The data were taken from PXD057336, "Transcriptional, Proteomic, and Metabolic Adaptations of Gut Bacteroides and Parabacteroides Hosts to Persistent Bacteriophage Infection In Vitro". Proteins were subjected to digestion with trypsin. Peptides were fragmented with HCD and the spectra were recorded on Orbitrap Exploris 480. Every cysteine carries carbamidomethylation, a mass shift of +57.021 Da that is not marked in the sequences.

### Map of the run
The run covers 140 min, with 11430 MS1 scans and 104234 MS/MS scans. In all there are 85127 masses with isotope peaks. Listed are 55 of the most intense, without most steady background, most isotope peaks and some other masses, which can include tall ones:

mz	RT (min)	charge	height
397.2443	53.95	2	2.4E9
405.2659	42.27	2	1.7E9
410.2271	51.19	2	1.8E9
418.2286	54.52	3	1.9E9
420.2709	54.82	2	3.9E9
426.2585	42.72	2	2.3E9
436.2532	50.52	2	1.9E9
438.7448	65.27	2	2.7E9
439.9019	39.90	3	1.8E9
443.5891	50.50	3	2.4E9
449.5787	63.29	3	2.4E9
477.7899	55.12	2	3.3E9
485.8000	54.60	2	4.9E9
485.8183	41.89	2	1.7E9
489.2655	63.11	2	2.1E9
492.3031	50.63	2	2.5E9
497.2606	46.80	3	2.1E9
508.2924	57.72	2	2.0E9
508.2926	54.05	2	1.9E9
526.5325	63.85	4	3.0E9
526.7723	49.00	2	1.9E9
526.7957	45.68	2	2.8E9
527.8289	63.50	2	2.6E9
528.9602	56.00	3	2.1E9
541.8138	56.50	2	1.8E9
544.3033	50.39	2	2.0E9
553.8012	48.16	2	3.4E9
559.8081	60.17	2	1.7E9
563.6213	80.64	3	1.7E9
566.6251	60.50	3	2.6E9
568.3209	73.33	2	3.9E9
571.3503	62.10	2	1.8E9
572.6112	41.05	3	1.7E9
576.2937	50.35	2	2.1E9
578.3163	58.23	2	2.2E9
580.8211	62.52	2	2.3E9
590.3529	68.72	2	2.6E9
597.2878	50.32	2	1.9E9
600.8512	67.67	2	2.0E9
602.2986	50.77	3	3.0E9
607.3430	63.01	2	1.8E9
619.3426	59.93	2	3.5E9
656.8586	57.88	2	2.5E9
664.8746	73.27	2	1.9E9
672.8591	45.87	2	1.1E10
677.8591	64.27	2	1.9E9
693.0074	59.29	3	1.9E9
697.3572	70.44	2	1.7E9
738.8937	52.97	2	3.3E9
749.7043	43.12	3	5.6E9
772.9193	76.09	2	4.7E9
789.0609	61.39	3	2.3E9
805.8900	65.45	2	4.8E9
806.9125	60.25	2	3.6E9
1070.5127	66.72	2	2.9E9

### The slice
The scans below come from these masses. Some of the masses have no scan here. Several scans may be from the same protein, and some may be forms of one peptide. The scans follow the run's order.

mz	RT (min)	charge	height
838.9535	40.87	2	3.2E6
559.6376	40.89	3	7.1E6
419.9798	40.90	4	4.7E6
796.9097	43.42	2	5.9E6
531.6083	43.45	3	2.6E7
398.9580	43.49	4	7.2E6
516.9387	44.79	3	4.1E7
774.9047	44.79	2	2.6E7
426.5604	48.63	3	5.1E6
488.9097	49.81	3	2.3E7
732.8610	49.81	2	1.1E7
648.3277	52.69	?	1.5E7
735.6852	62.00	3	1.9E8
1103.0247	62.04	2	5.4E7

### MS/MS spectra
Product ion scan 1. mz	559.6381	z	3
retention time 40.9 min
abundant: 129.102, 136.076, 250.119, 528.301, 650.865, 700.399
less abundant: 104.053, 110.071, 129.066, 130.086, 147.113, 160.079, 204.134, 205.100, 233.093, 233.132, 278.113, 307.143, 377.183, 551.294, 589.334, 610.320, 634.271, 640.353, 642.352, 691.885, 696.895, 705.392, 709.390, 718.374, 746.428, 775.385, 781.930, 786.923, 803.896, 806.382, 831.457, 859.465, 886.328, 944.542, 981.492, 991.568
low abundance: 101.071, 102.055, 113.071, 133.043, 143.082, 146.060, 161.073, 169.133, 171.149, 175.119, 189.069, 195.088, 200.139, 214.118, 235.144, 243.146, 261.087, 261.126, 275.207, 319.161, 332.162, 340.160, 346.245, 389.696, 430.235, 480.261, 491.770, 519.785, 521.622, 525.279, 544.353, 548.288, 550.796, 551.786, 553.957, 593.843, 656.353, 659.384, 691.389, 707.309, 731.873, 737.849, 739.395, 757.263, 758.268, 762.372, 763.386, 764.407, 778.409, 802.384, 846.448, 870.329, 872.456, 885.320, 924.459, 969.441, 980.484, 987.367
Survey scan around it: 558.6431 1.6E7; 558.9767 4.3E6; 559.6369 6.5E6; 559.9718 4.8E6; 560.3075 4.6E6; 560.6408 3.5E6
Ions assigned: 102.055 E immonium; 129.102 y1-H2O; 130.086 y1-NH3; 136.076 Y immonium; 147.113 y1; 200.139 AK internal; 214.118 VN internal; 243.146 NK internal; 250.119 a2; 261.087 b2-NH3; 275.207 y2; 278.113 b2; 346.245 y3; 377.183 b3; 521.622 y13(3+); 553.957 prec-NH3(3+); 589.334 y5; 593.843 y10(2+); 642.352 y11-NH3(2+); 650.865 y11(2+); 691.389 y12-H2O(2+); 691.885 y12-NH3(2+); 700.399 y12(2+); 718.374 y6; 781.930 y13(2+); 831.457 y7; 846.448 b7; 944.542 y8
First choice: NYVNNKLIENEAKK (0.99)
Probable co-eluting peptide: M(ox)LAEDLKQR/2 at m/z 560.30, with 175.119 y1; 261.126 b2; 332.162 b3; 544.353 y4; 659.384 y5; 859.465 y7

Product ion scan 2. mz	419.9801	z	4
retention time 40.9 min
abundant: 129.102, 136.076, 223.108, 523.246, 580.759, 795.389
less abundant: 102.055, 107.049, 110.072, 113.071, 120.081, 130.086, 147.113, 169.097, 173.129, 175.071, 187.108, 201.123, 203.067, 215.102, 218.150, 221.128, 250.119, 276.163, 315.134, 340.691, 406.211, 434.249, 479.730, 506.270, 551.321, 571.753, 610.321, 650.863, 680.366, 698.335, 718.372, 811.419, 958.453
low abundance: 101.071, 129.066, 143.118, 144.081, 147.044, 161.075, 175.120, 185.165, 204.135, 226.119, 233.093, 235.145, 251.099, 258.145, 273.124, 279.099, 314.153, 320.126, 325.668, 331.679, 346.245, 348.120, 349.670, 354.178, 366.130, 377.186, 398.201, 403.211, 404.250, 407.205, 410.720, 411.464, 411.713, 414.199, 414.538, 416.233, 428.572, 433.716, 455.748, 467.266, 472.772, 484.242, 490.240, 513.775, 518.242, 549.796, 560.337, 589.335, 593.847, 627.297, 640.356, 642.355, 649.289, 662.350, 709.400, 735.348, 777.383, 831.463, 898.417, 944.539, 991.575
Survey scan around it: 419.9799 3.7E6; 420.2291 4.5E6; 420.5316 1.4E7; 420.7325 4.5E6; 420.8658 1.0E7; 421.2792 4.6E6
Same neutral mass as scan 1, at another charge and at about the same time. Shared peaks include that scan's y1, y3, y5, y6, y7, y8, y10(2+) and y11(2+).
Ions assigned: 102.055 E immonium; 129.102 y1-H2O; 130.086 y1-NH3; 136.076 Y immonium; 147.113 y1; 250.119 a2; 346.245 y3; 377.186 b3; 416.233 y7(2+); 434.249 y11(3+); 467.266 y12(3+); 472.772 y8(2+); 589.335 y5; 593.847 y10(2+); 642.355 y11-NH3(2+); 650.863 y11(2+); 718.372 y6; 831.463 y7; 944.539 y8
First choice: NYVNNKLIENEAKK (0.98)
Probable co-eluting peptide: VDSYDEFKEK/3 at m/z 420.53, with 215.102 b2; 404.250 y3; 551.321 y4; 680.366 y5; 795.389 y6; 958.453 y7

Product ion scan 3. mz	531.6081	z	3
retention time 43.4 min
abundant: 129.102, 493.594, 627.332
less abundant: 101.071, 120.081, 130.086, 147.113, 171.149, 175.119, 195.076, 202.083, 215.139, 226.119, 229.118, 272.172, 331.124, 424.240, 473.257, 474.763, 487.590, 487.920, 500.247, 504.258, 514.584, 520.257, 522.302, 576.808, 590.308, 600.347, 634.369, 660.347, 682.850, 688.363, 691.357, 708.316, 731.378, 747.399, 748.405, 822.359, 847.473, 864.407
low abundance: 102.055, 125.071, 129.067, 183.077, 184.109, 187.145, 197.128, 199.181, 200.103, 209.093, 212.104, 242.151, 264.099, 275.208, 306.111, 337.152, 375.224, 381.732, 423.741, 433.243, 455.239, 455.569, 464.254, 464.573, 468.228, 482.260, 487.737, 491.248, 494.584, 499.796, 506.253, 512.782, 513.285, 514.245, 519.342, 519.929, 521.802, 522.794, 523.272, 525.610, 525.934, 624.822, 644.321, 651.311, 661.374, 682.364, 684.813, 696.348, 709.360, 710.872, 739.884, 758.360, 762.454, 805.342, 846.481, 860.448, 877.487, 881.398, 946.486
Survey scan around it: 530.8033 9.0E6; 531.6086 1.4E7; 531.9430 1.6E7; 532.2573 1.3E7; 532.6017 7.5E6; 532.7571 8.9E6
Ions assigned: 101.071 Q immonium; 120.081 F immonium; 129.102 y1-H2O; 130.086 y1-NH3; 147.113 y1; 184.109 a2; 195.076 b2-NH3; 212.104 b2; 275.208 y2; 381.732 y6(2+); 493.594 y13(3+); 504.258 y8-NH3(2+); 512.782 y8(2+); 513.285 y8(2+)+i; 519.342 y4; 525.610 prec-H2O(3+); 525.934 prec-NH3(3+); 576.808 y10(2+); 627.332 y11(2+); 634.369 y5; 682.364 y12-H2O(2+); 682.850 y12-NH3(2+); 691.357 y12(2+); 731.378 y13-NH3(2+); 739.884 y13(2+); 762.454 y6; 860.448 y7-NH3; 877.487 y7
First choice: NPQTGAFDKDMLKK (0.99)

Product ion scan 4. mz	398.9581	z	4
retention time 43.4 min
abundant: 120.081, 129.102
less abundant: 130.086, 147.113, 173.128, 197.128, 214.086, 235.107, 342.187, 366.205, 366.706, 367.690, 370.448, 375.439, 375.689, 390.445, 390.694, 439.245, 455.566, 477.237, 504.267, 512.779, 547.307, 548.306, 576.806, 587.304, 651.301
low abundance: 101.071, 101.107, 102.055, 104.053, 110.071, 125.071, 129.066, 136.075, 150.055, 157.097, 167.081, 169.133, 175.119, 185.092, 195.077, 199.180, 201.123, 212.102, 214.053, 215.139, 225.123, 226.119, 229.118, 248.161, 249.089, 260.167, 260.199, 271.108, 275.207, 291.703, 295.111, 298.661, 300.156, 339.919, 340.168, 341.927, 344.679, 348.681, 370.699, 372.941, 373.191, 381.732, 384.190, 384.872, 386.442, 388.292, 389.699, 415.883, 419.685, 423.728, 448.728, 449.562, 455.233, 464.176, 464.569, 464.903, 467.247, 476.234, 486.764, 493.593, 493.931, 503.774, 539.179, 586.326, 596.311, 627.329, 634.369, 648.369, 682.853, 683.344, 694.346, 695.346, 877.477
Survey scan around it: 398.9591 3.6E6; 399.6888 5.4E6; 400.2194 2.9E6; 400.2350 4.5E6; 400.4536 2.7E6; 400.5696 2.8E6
Same neutral mass as scan 3, at another charge and at about the same time. The peaks in common include scan 3's y2, y5, y6(2+), y7, y8(2+), y10(2+), y11(2+) and y13(3+).
Ions assigned: 101.071 Q immonium; 101.107 K immonium; 104.053 M immonium; 120.081 F immonium; 129.102 y1-H2O; 130.086 y1-NH3; 147.113 y1; 195.077 b2-NH3; 212.102 b2; 260.167 y4(2+); 275.207 y2; 340.168 b3; 342.187 y8(3+); 370.448 y13(4+); 370.699 y13(4+)+i; 381.732 y6(2+); 384.190 PQTG internal; 384.872 y10(3+); 388.292 y3; 439.245 y7(2+); 493.593 y13(3+); 493.931 y13(3+)+i; 503.774 y8-H2O(2+); 504.267 y8-NH3(2+); 512.779 y8(2+); 548.306 y9(2+); 576.806 y10(2+); 627.329 y11(2+); 634.369 y5; 651.301 b12-NH3(2+); 682.853 y12-NH3(2+); 877.477 y7
First choice: NPQTGAFDKDMLKK (0.99)

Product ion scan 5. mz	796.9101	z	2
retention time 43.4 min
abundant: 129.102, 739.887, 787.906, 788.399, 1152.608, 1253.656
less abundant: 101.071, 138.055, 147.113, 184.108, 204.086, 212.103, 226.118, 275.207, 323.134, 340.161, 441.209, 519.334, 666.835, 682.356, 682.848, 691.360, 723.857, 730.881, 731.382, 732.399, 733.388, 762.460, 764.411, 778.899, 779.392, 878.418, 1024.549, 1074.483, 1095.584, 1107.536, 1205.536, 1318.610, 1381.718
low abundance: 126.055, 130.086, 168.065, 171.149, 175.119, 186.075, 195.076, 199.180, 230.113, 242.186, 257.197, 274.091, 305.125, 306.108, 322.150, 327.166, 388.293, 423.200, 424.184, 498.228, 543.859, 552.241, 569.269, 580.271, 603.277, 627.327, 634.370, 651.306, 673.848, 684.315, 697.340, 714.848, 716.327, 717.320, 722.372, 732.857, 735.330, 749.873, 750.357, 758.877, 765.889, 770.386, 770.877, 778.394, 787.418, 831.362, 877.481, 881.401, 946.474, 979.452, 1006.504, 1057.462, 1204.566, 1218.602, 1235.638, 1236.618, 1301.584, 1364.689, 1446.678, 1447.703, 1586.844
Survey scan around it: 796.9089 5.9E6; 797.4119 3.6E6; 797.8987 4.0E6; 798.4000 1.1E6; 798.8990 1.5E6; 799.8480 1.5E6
Same neutral mass as scan 4, at another charge and at about the same time. Recurring here: scan 4's b2, b3, y1, y2, y3, y7 and y11(2+).
Ions assigned: 101.071 Q immonium; 129.102 y1-H2O; 130.086 y1-NH3; 147.113 y1; 184.108 a2; 195.076 b2-NH3; 212.103 b2; 226.118 PQ internal; 230.113 QT internal; 242.186 LK internal; 257.197 y2-H2O; 275.207 y2; 322.150 b3-H2O; 323.134 b3-NH3; 327.166 PQT internal; 340.161 b3; 388.293 y3; 423.200 b4-H2O; 424.184 b4-NH3; 441.209 b4; 498.228 b5; 519.334 y4; 552.241 b6-NH3; 569.269 b6; 627.327 y11(2+); 682.356 y12-H2O(2+); 682.848 y12-NH3(2+); 691.360 y12(2+); 714.848 b13-H2O(2+); 723.857 b13(2+); 730.881 y13-H2O(2+); 731.382 y13-NH3(2+); 739.887 y13(2+); 762.460 y6; 787.906 prec-H2O(2+); 788.399 prec-NH3(2+); 831.362 b8; 877.481 y7; 1024.549 y8; 1057.462 b10-NH3; 1074.483 b10; 1095.584 y9; 1152.608 y10; 1205.536 b11; 1235.638 y11-H2O; 1236.618 y11-NH3; 1253.656 y11; 1301.584 b12-NH3; 1318.610 b12; 1364.689 y12-NH3; 1381.718 y12
First choice: NPQTGAFDKDMLKK (0.99)

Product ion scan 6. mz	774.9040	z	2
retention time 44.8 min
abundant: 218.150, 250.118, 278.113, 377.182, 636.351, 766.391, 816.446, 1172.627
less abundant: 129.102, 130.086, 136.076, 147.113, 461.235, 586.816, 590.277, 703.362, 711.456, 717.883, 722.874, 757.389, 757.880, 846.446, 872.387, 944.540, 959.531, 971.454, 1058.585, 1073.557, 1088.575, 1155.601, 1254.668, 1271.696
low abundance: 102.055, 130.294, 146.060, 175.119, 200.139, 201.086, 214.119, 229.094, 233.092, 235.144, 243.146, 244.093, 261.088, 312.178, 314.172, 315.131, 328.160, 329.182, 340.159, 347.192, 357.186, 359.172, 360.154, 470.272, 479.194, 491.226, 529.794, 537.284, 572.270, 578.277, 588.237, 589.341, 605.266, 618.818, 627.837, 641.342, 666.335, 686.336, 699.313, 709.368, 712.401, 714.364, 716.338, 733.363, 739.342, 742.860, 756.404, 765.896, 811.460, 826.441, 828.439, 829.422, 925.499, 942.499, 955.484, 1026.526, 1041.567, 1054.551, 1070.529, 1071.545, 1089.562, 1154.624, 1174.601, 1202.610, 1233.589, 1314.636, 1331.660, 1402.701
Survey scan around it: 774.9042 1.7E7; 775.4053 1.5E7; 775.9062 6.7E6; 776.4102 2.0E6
Against scan 2, this peptide measures about 128.10 Da lighter. Shared peaks include scan 2's b3 and y1. Moved by the same mass: scan 2's y3 to 218.150 (y2 here), y5 to 461.235 (y4 here), y6 to 590.277 (y5 here), y7 to 703.362 (y6 here), y8 to 816.446 (y7 here).
Ions assigned: 102.055 E immonium; 129.102 y1-H2O; 130.086 y1-NH3; 136.076 Y immonium; 147.113 y1; 200.139 y2-H2O; 201.086 EA internal; 214.119 VN internal; 218.150 y2; 229.094 NN internal; 243.146 NK internal; 244.093 EN internal; 250.118 a2; 261.088 b2-NH3; 278.113 b2; 315.131 NEA internal; 328.160 VNN internal; 329.182 y3-H2O; 347.192 y3; 357.186 NNK internal; 359.172 b3-H2O; 360.154 b3-NH3; 377.182 b3; 461.235 y4; 470.272 NNKL internal; 491.226 b4; 529.794 y9(2+); 572.270 y5-H2O; 586.816 y10(2+); 588.237 b5-NH3; 590.277 y5; 605.266 b5; 627.837 y11-NH3(2+); 636.351 y11(2+); 666.335 b11(2+); 686.336 y6-NH3; 703.362 y6; 709.368 y12-NH3(2+); 716.338 b6-NH3; 717.883 y12(2+); 733.363 b6; 765.896 prec-H2O(2+); 766.391 prec-NH3(2+); 816.446 y7; 828.439 b7-H2O; 829.422 b7-NH3; 846.446 b7; 942.499 b8-NH3; 944.540 y8; 959.531 b8; 1058.585 y9; 1071.545 b9-NH3; 1088.575 b9; 1154.624 y10-H2O; 1155.601 y10-NH3; 1172.627 y10; 1202.610 b10; 1254.668 y11-NH3; 1271.696 y11; 1314.636 b11-NH3; 1331.660 b11; 1402.701 b12
First choice: NYVNNKLIENEAK (0.99)

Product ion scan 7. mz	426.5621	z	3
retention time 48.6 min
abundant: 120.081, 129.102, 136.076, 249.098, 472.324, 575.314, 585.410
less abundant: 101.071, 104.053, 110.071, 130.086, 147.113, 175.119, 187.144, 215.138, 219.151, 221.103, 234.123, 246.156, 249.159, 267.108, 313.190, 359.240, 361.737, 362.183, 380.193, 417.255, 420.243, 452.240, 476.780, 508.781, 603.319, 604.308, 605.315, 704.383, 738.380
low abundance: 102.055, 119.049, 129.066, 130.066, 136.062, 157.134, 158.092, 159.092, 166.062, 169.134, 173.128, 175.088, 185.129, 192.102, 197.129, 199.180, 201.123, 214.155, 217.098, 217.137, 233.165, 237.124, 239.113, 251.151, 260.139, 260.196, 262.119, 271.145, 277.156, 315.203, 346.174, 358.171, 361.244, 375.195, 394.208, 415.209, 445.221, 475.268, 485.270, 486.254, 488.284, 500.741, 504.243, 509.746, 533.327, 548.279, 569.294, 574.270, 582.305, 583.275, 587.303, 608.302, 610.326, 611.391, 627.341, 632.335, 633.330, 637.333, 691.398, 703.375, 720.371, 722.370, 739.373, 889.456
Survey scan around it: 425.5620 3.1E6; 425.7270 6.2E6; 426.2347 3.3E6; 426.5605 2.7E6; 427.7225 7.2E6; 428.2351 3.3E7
Ions assigned: none
First choice: no reliable match

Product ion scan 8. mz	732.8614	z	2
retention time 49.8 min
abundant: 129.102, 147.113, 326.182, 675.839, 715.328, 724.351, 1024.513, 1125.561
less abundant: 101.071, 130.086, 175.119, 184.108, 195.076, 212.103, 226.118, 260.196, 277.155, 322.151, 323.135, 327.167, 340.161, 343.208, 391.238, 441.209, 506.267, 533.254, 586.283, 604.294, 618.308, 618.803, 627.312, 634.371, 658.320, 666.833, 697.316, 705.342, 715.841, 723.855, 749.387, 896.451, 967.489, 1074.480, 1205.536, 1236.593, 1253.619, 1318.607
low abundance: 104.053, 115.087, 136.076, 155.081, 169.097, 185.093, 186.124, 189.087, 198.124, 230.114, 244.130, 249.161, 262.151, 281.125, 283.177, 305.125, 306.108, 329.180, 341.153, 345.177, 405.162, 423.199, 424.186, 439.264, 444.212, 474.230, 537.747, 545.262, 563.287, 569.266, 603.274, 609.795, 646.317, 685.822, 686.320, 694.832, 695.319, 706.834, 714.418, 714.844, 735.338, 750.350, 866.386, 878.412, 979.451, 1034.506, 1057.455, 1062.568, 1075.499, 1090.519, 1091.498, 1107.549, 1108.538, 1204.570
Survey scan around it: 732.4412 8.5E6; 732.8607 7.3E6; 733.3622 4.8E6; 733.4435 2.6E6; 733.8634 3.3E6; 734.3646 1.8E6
Compared with scan 3, the neutral mass is about 128.09 Da lighter. The peaks in common include that scan's b2 and y1. Shifted by that mass, divided by the ion's charge: that scan's y4 to 391.238 (y3 here), y5 to 506.267 (y4 here), y7 to 749.387 (y6 here), y11(2+) to 563.287 (y10(2+) here), y12(2+) to 627.312 (y11(2+) here).
Ions assigned: 101.071 Q immonium; 104.053 M immonium; 129.102 y1-H2O; 130.086 y1-NH3; 147.113 y1; 184.108 a2; 195.076 b2-NH3; 198.124 PQ-CO internal; 212.103 b2; 226.118 PQ internal; 230.114 QT internal; 244.130 DK internal; 260.196 y2; 322.151 b3-H2O; 323.135 b3-NH3; 327.167 PQT internal; 340.161 b3; 391.238 y3; 423.199 b4-H2O; 424.186 b4-NH3; 441.209 b4; 506.267 y4; 537.747 b10(2+); 563.287 y10(2+); 569.266 b6; 618.308 y11-H2O(2+); 618.803 y11-NH3(2+); 627.312 y11(2+); 666.833 y12-H2O(2+); 675.839 y12(2+); 723.855 prec-H2O(2+); 724.351 prec-NH3(2+); 749.387 y6; 896.451 y7; 967.489 y8; 1024.513 y9; 1057.455 b10-NH3; 1074.480 b10; 1107.549 y10-H2O; 1108.538 y10-NH3; 1125.561 y10; 1205.536 b11; 1236.593 y11-NH3; 1253.619 y11; 1318.607 b12
First choice: NPQTGAFDKDMLK (0.99)

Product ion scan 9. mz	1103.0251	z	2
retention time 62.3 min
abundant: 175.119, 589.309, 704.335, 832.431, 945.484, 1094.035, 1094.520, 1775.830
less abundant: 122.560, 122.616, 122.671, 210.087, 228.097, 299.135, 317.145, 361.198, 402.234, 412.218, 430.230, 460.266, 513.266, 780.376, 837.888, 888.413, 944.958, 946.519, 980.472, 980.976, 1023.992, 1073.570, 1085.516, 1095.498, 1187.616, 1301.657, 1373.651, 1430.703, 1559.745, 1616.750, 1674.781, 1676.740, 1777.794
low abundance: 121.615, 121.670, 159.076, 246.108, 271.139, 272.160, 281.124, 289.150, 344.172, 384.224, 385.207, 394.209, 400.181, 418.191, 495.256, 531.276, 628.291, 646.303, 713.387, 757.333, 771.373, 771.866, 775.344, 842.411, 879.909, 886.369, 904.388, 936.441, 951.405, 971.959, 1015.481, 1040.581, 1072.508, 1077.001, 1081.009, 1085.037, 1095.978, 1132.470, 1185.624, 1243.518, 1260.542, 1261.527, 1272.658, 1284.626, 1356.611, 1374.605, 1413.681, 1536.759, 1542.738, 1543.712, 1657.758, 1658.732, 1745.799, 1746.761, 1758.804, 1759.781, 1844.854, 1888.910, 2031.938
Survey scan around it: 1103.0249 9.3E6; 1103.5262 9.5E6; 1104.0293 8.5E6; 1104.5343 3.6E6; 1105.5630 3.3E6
Ions assigned: 159.076 b2; 175.119 y1; 228.097 b3-H2O; 246.108 b3; 272.160 SAL internal; 289.150 a4; 299.135 b4-H2O; 317.145 b4; 344.172 y2-NH3; 361.198 y2; 402.234 a5; 412.218 b5-H2O; 430.230 b5; 460.266 y3; 513.266 b6-H2O; 531.276 b6; 589.309 y4; 628.291 b7-H2O; 646.303 b7; 704.335 y5; 757.333 b8-H2O; 771.373 y12-H2O(2+); 771.866 y12-NH3(2+); 775.344 b8; 780.376 y12(2+); 832.431 y6; 837.888 y13(2+); 888.413 y14(2+); 904.388 b9; 936.441 y15-NH3(2+); 944.958 y15(2+); 971.959 y16-NH3(2+); 980.472 y16(2+); 980.976 y16(2+)+i; 1015.481 y17-NH3(2+); 1023.992 y17(2+); 1073.570 y8; 1094.520 prec-NH3(2+); 1132.470 b11; 1187.616 y9; 1260.542 b12; 1284.626 y10-NH3; 1301.657 y10; 1413.681 y11-NH3; 1430.703 y11; 1559.745 y12; 1616.750 b15; 1657.758 y13-NH3; 1674.781 y13; 1758.804 y14-NH3; 1775.830 y14; 1844.854 b17; 1888.910 y15
First choice: GTSALTDEENNQIKDEVWR (0.99)

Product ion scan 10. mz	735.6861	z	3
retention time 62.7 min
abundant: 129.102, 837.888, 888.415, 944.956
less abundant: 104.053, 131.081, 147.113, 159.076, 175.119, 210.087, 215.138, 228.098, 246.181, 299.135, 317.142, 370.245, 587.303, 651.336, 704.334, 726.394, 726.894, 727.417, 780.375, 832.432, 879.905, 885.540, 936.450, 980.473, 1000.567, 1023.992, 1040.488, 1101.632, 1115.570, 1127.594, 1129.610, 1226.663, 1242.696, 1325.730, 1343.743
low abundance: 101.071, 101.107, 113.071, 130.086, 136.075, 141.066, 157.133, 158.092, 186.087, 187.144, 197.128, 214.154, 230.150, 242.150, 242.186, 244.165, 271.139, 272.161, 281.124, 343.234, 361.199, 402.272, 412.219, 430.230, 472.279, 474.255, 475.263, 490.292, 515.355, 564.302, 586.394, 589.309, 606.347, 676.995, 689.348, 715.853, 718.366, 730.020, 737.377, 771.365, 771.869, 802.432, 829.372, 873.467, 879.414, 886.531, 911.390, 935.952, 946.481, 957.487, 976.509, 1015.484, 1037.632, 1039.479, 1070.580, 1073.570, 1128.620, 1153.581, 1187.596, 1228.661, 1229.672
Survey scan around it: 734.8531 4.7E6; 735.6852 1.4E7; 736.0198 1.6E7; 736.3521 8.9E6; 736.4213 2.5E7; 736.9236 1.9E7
Same neutral mass as scan 9, at another charge and at about the same time. The peaks in common include that scan's y6, y8, y12(2+), y13(2+), y14(2+), y15(2+), y16(2+) and y17(2+).
Ions assigned: 101.071 Q immonium; 101.107 K immonium; 131.081 a2; 141.066 b2-H2O; 158.092 y1-NH3; 159.076 b2; 175.119 y1; 187.144 LT-CO internal; 197.128 LT-H2O internal; 214.154 QI-CO internal; 215.138 LT internal; 228.098 b3-H2O; 242.150 QI internal; 242.186 IK internal; 272.161 SAL internal; 299.135 b4-H2O; 317.142 b4; 361.199 y2; 370.245 QIK internal; 412.219 b5-H2O; 430.230 b5; 589.309 y4; 651.336 y10(2+); 704.334 y5; 715.853 y11(2+); 771.365 y12-H2O(2+); 771.869 y12-NH3(2+); 780.375 y12(2+); 829.372 y13-NH3(2+); 832.432 y6; 837.888 y13(2+); 879.414 y14-H2O(2+); 879.905 y14-NH3(2+); 888.415 y14(2+); 935.952 y15-H2O(2+); 936.450 y15-NH3(2+); 944.956 y15(2+); 980.473 y16(2+); 1015.484 y17-NH3(2+); 1023.992 y17(2+); 1073.570 y8
First choice: GTSALTDEENNQIKDEVWR (0.99)

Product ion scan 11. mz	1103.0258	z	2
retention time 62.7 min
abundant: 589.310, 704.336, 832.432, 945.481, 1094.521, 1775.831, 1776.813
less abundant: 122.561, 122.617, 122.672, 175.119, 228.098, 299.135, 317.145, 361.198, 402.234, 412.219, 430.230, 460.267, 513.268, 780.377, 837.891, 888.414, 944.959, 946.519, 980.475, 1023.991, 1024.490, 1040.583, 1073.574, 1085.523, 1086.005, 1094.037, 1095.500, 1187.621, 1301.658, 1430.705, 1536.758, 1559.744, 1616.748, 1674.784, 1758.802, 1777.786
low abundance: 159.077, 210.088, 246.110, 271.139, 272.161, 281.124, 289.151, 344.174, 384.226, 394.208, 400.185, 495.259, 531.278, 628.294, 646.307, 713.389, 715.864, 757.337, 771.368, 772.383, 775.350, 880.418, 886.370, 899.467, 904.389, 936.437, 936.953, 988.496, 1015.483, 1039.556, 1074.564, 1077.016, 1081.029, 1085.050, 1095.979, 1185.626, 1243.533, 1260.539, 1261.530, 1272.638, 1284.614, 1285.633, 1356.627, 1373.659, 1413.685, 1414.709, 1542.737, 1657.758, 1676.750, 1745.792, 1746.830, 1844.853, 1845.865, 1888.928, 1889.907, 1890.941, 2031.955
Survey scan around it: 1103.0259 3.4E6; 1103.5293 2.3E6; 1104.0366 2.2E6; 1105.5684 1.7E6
Same neutral mass as scan 10, at another charge and at about the same time. Recurring here: scan 10's y8, y11(2+), y12(2+), y13(2+), y14(2+), y15(2+), y16(2+) and y17(2+).
Ions assigned: 159.077 b2; 175.119 y1; 228.098 b3-H2O; 246.110 b3; 272.161 SAL internal; 289.151 a4; 299.135 b4-H2O; 317.145 b4; 344.174 y2-NH3; 361.198 y2; 402.234 a5; 412.219 b5-H2O; 430.230 b5; 460.267 y3; 513.268 b6-H2O; 531.278 b6; 589.310 y4; 628.294 b7-H2O; 646.307 b7; 704.336 y5; 715.864 y11(2+); 757.337 b8-H2O; 771.368 y12-H2O(2+); 775.350 b8; 780.377 y12(2+); 832.432 y6; 837.891 y13(2+); 886.370 b9-H2O; 888.414 y14(2+); 904.389 b9; 936.437 y15-NH3(2+); 944.959 y15(2+); 980.475 y16(2+); 1015.483 y17-NH3(2+); 1023.991 y17(2+); 1024.490 y17(2+)+i; 1073.574 y8; 1094.521 prec-NH3(2+); 1187.621 y9; 1260.539 b12; 1301.658 y10; 1413.685 y11-NH3; 1430.705 y11; 1542.737 y12-NH3; 1559.744 y12; 1616.748 b15; 1657.758 y13-NH3; 1674.784 y13; 1745.792 b16; 1758.802 y14-NH3; 1775.831 y14; 1844.853 b17; 1845.865 b17+i
First choice: GTSALTDEENNQIKDEVWR (0.99)

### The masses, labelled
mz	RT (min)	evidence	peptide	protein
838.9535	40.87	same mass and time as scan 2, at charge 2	NYVNNKLIENEAKK	Peptidylprolyl isomerase (A0AAQ0LQM7)
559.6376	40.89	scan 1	NYVNNKLIENEAKK	Peptidylprolyl isomerase (A0AAQ0LQM7)
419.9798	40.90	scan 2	NYVNNKLIENEAKK	Peptidylprolyl isomerase (A0AAQ0LQM7)
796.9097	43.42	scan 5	NPQTGAFDKDMLKK	Peptidylprolyl isomerase (A0AAQ0LQM7)
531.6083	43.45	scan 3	NPQTGAFDKDMLKK	Peptidylprolyl isomerase (A0AAQ0LQM7)
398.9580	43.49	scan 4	NPQTGAFDKDMLKK	Peptidylprolyl isomerase (A0AAQ0LQM7)
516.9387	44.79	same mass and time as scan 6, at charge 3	NYVNNKLIENEAK	Peptidylprolyl isomerase (A0AAQ0LQM7)
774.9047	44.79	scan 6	NYVNNKLIENEAK	Peptidylprolyl isomerase (A0AAQ0LQM7)
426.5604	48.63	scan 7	unknown	-
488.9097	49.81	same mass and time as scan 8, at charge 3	NPQTGAFDKDMLK	Peptidylprolyl isomerase (A0AAQ0LQM7)
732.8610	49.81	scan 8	NPQTGAFDKDMLK	Peptidylprolyl isomerase (A0AAQ0LQM7)
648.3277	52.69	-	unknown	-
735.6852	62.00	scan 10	GTSALTDEENNQIKDEVWR	Peptidylprolyl isomerase (A0AAQ0LQM7)
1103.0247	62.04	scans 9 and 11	GTSALTDEENNQIKDEVWR	Peptidylprolyl isomerase (A0AAQ0LQM7)

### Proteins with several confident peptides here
- Scans 1, 2, 3, 4, 5, 6, 8, 9, 10 and 11: 5 peptides of Peptidylprolyl isomerase (DWX27_04350, A0AAQ0LQM7, Bacteroides intestinalis). These scans cover residues 71-103 and 132-145 of its 712 residues.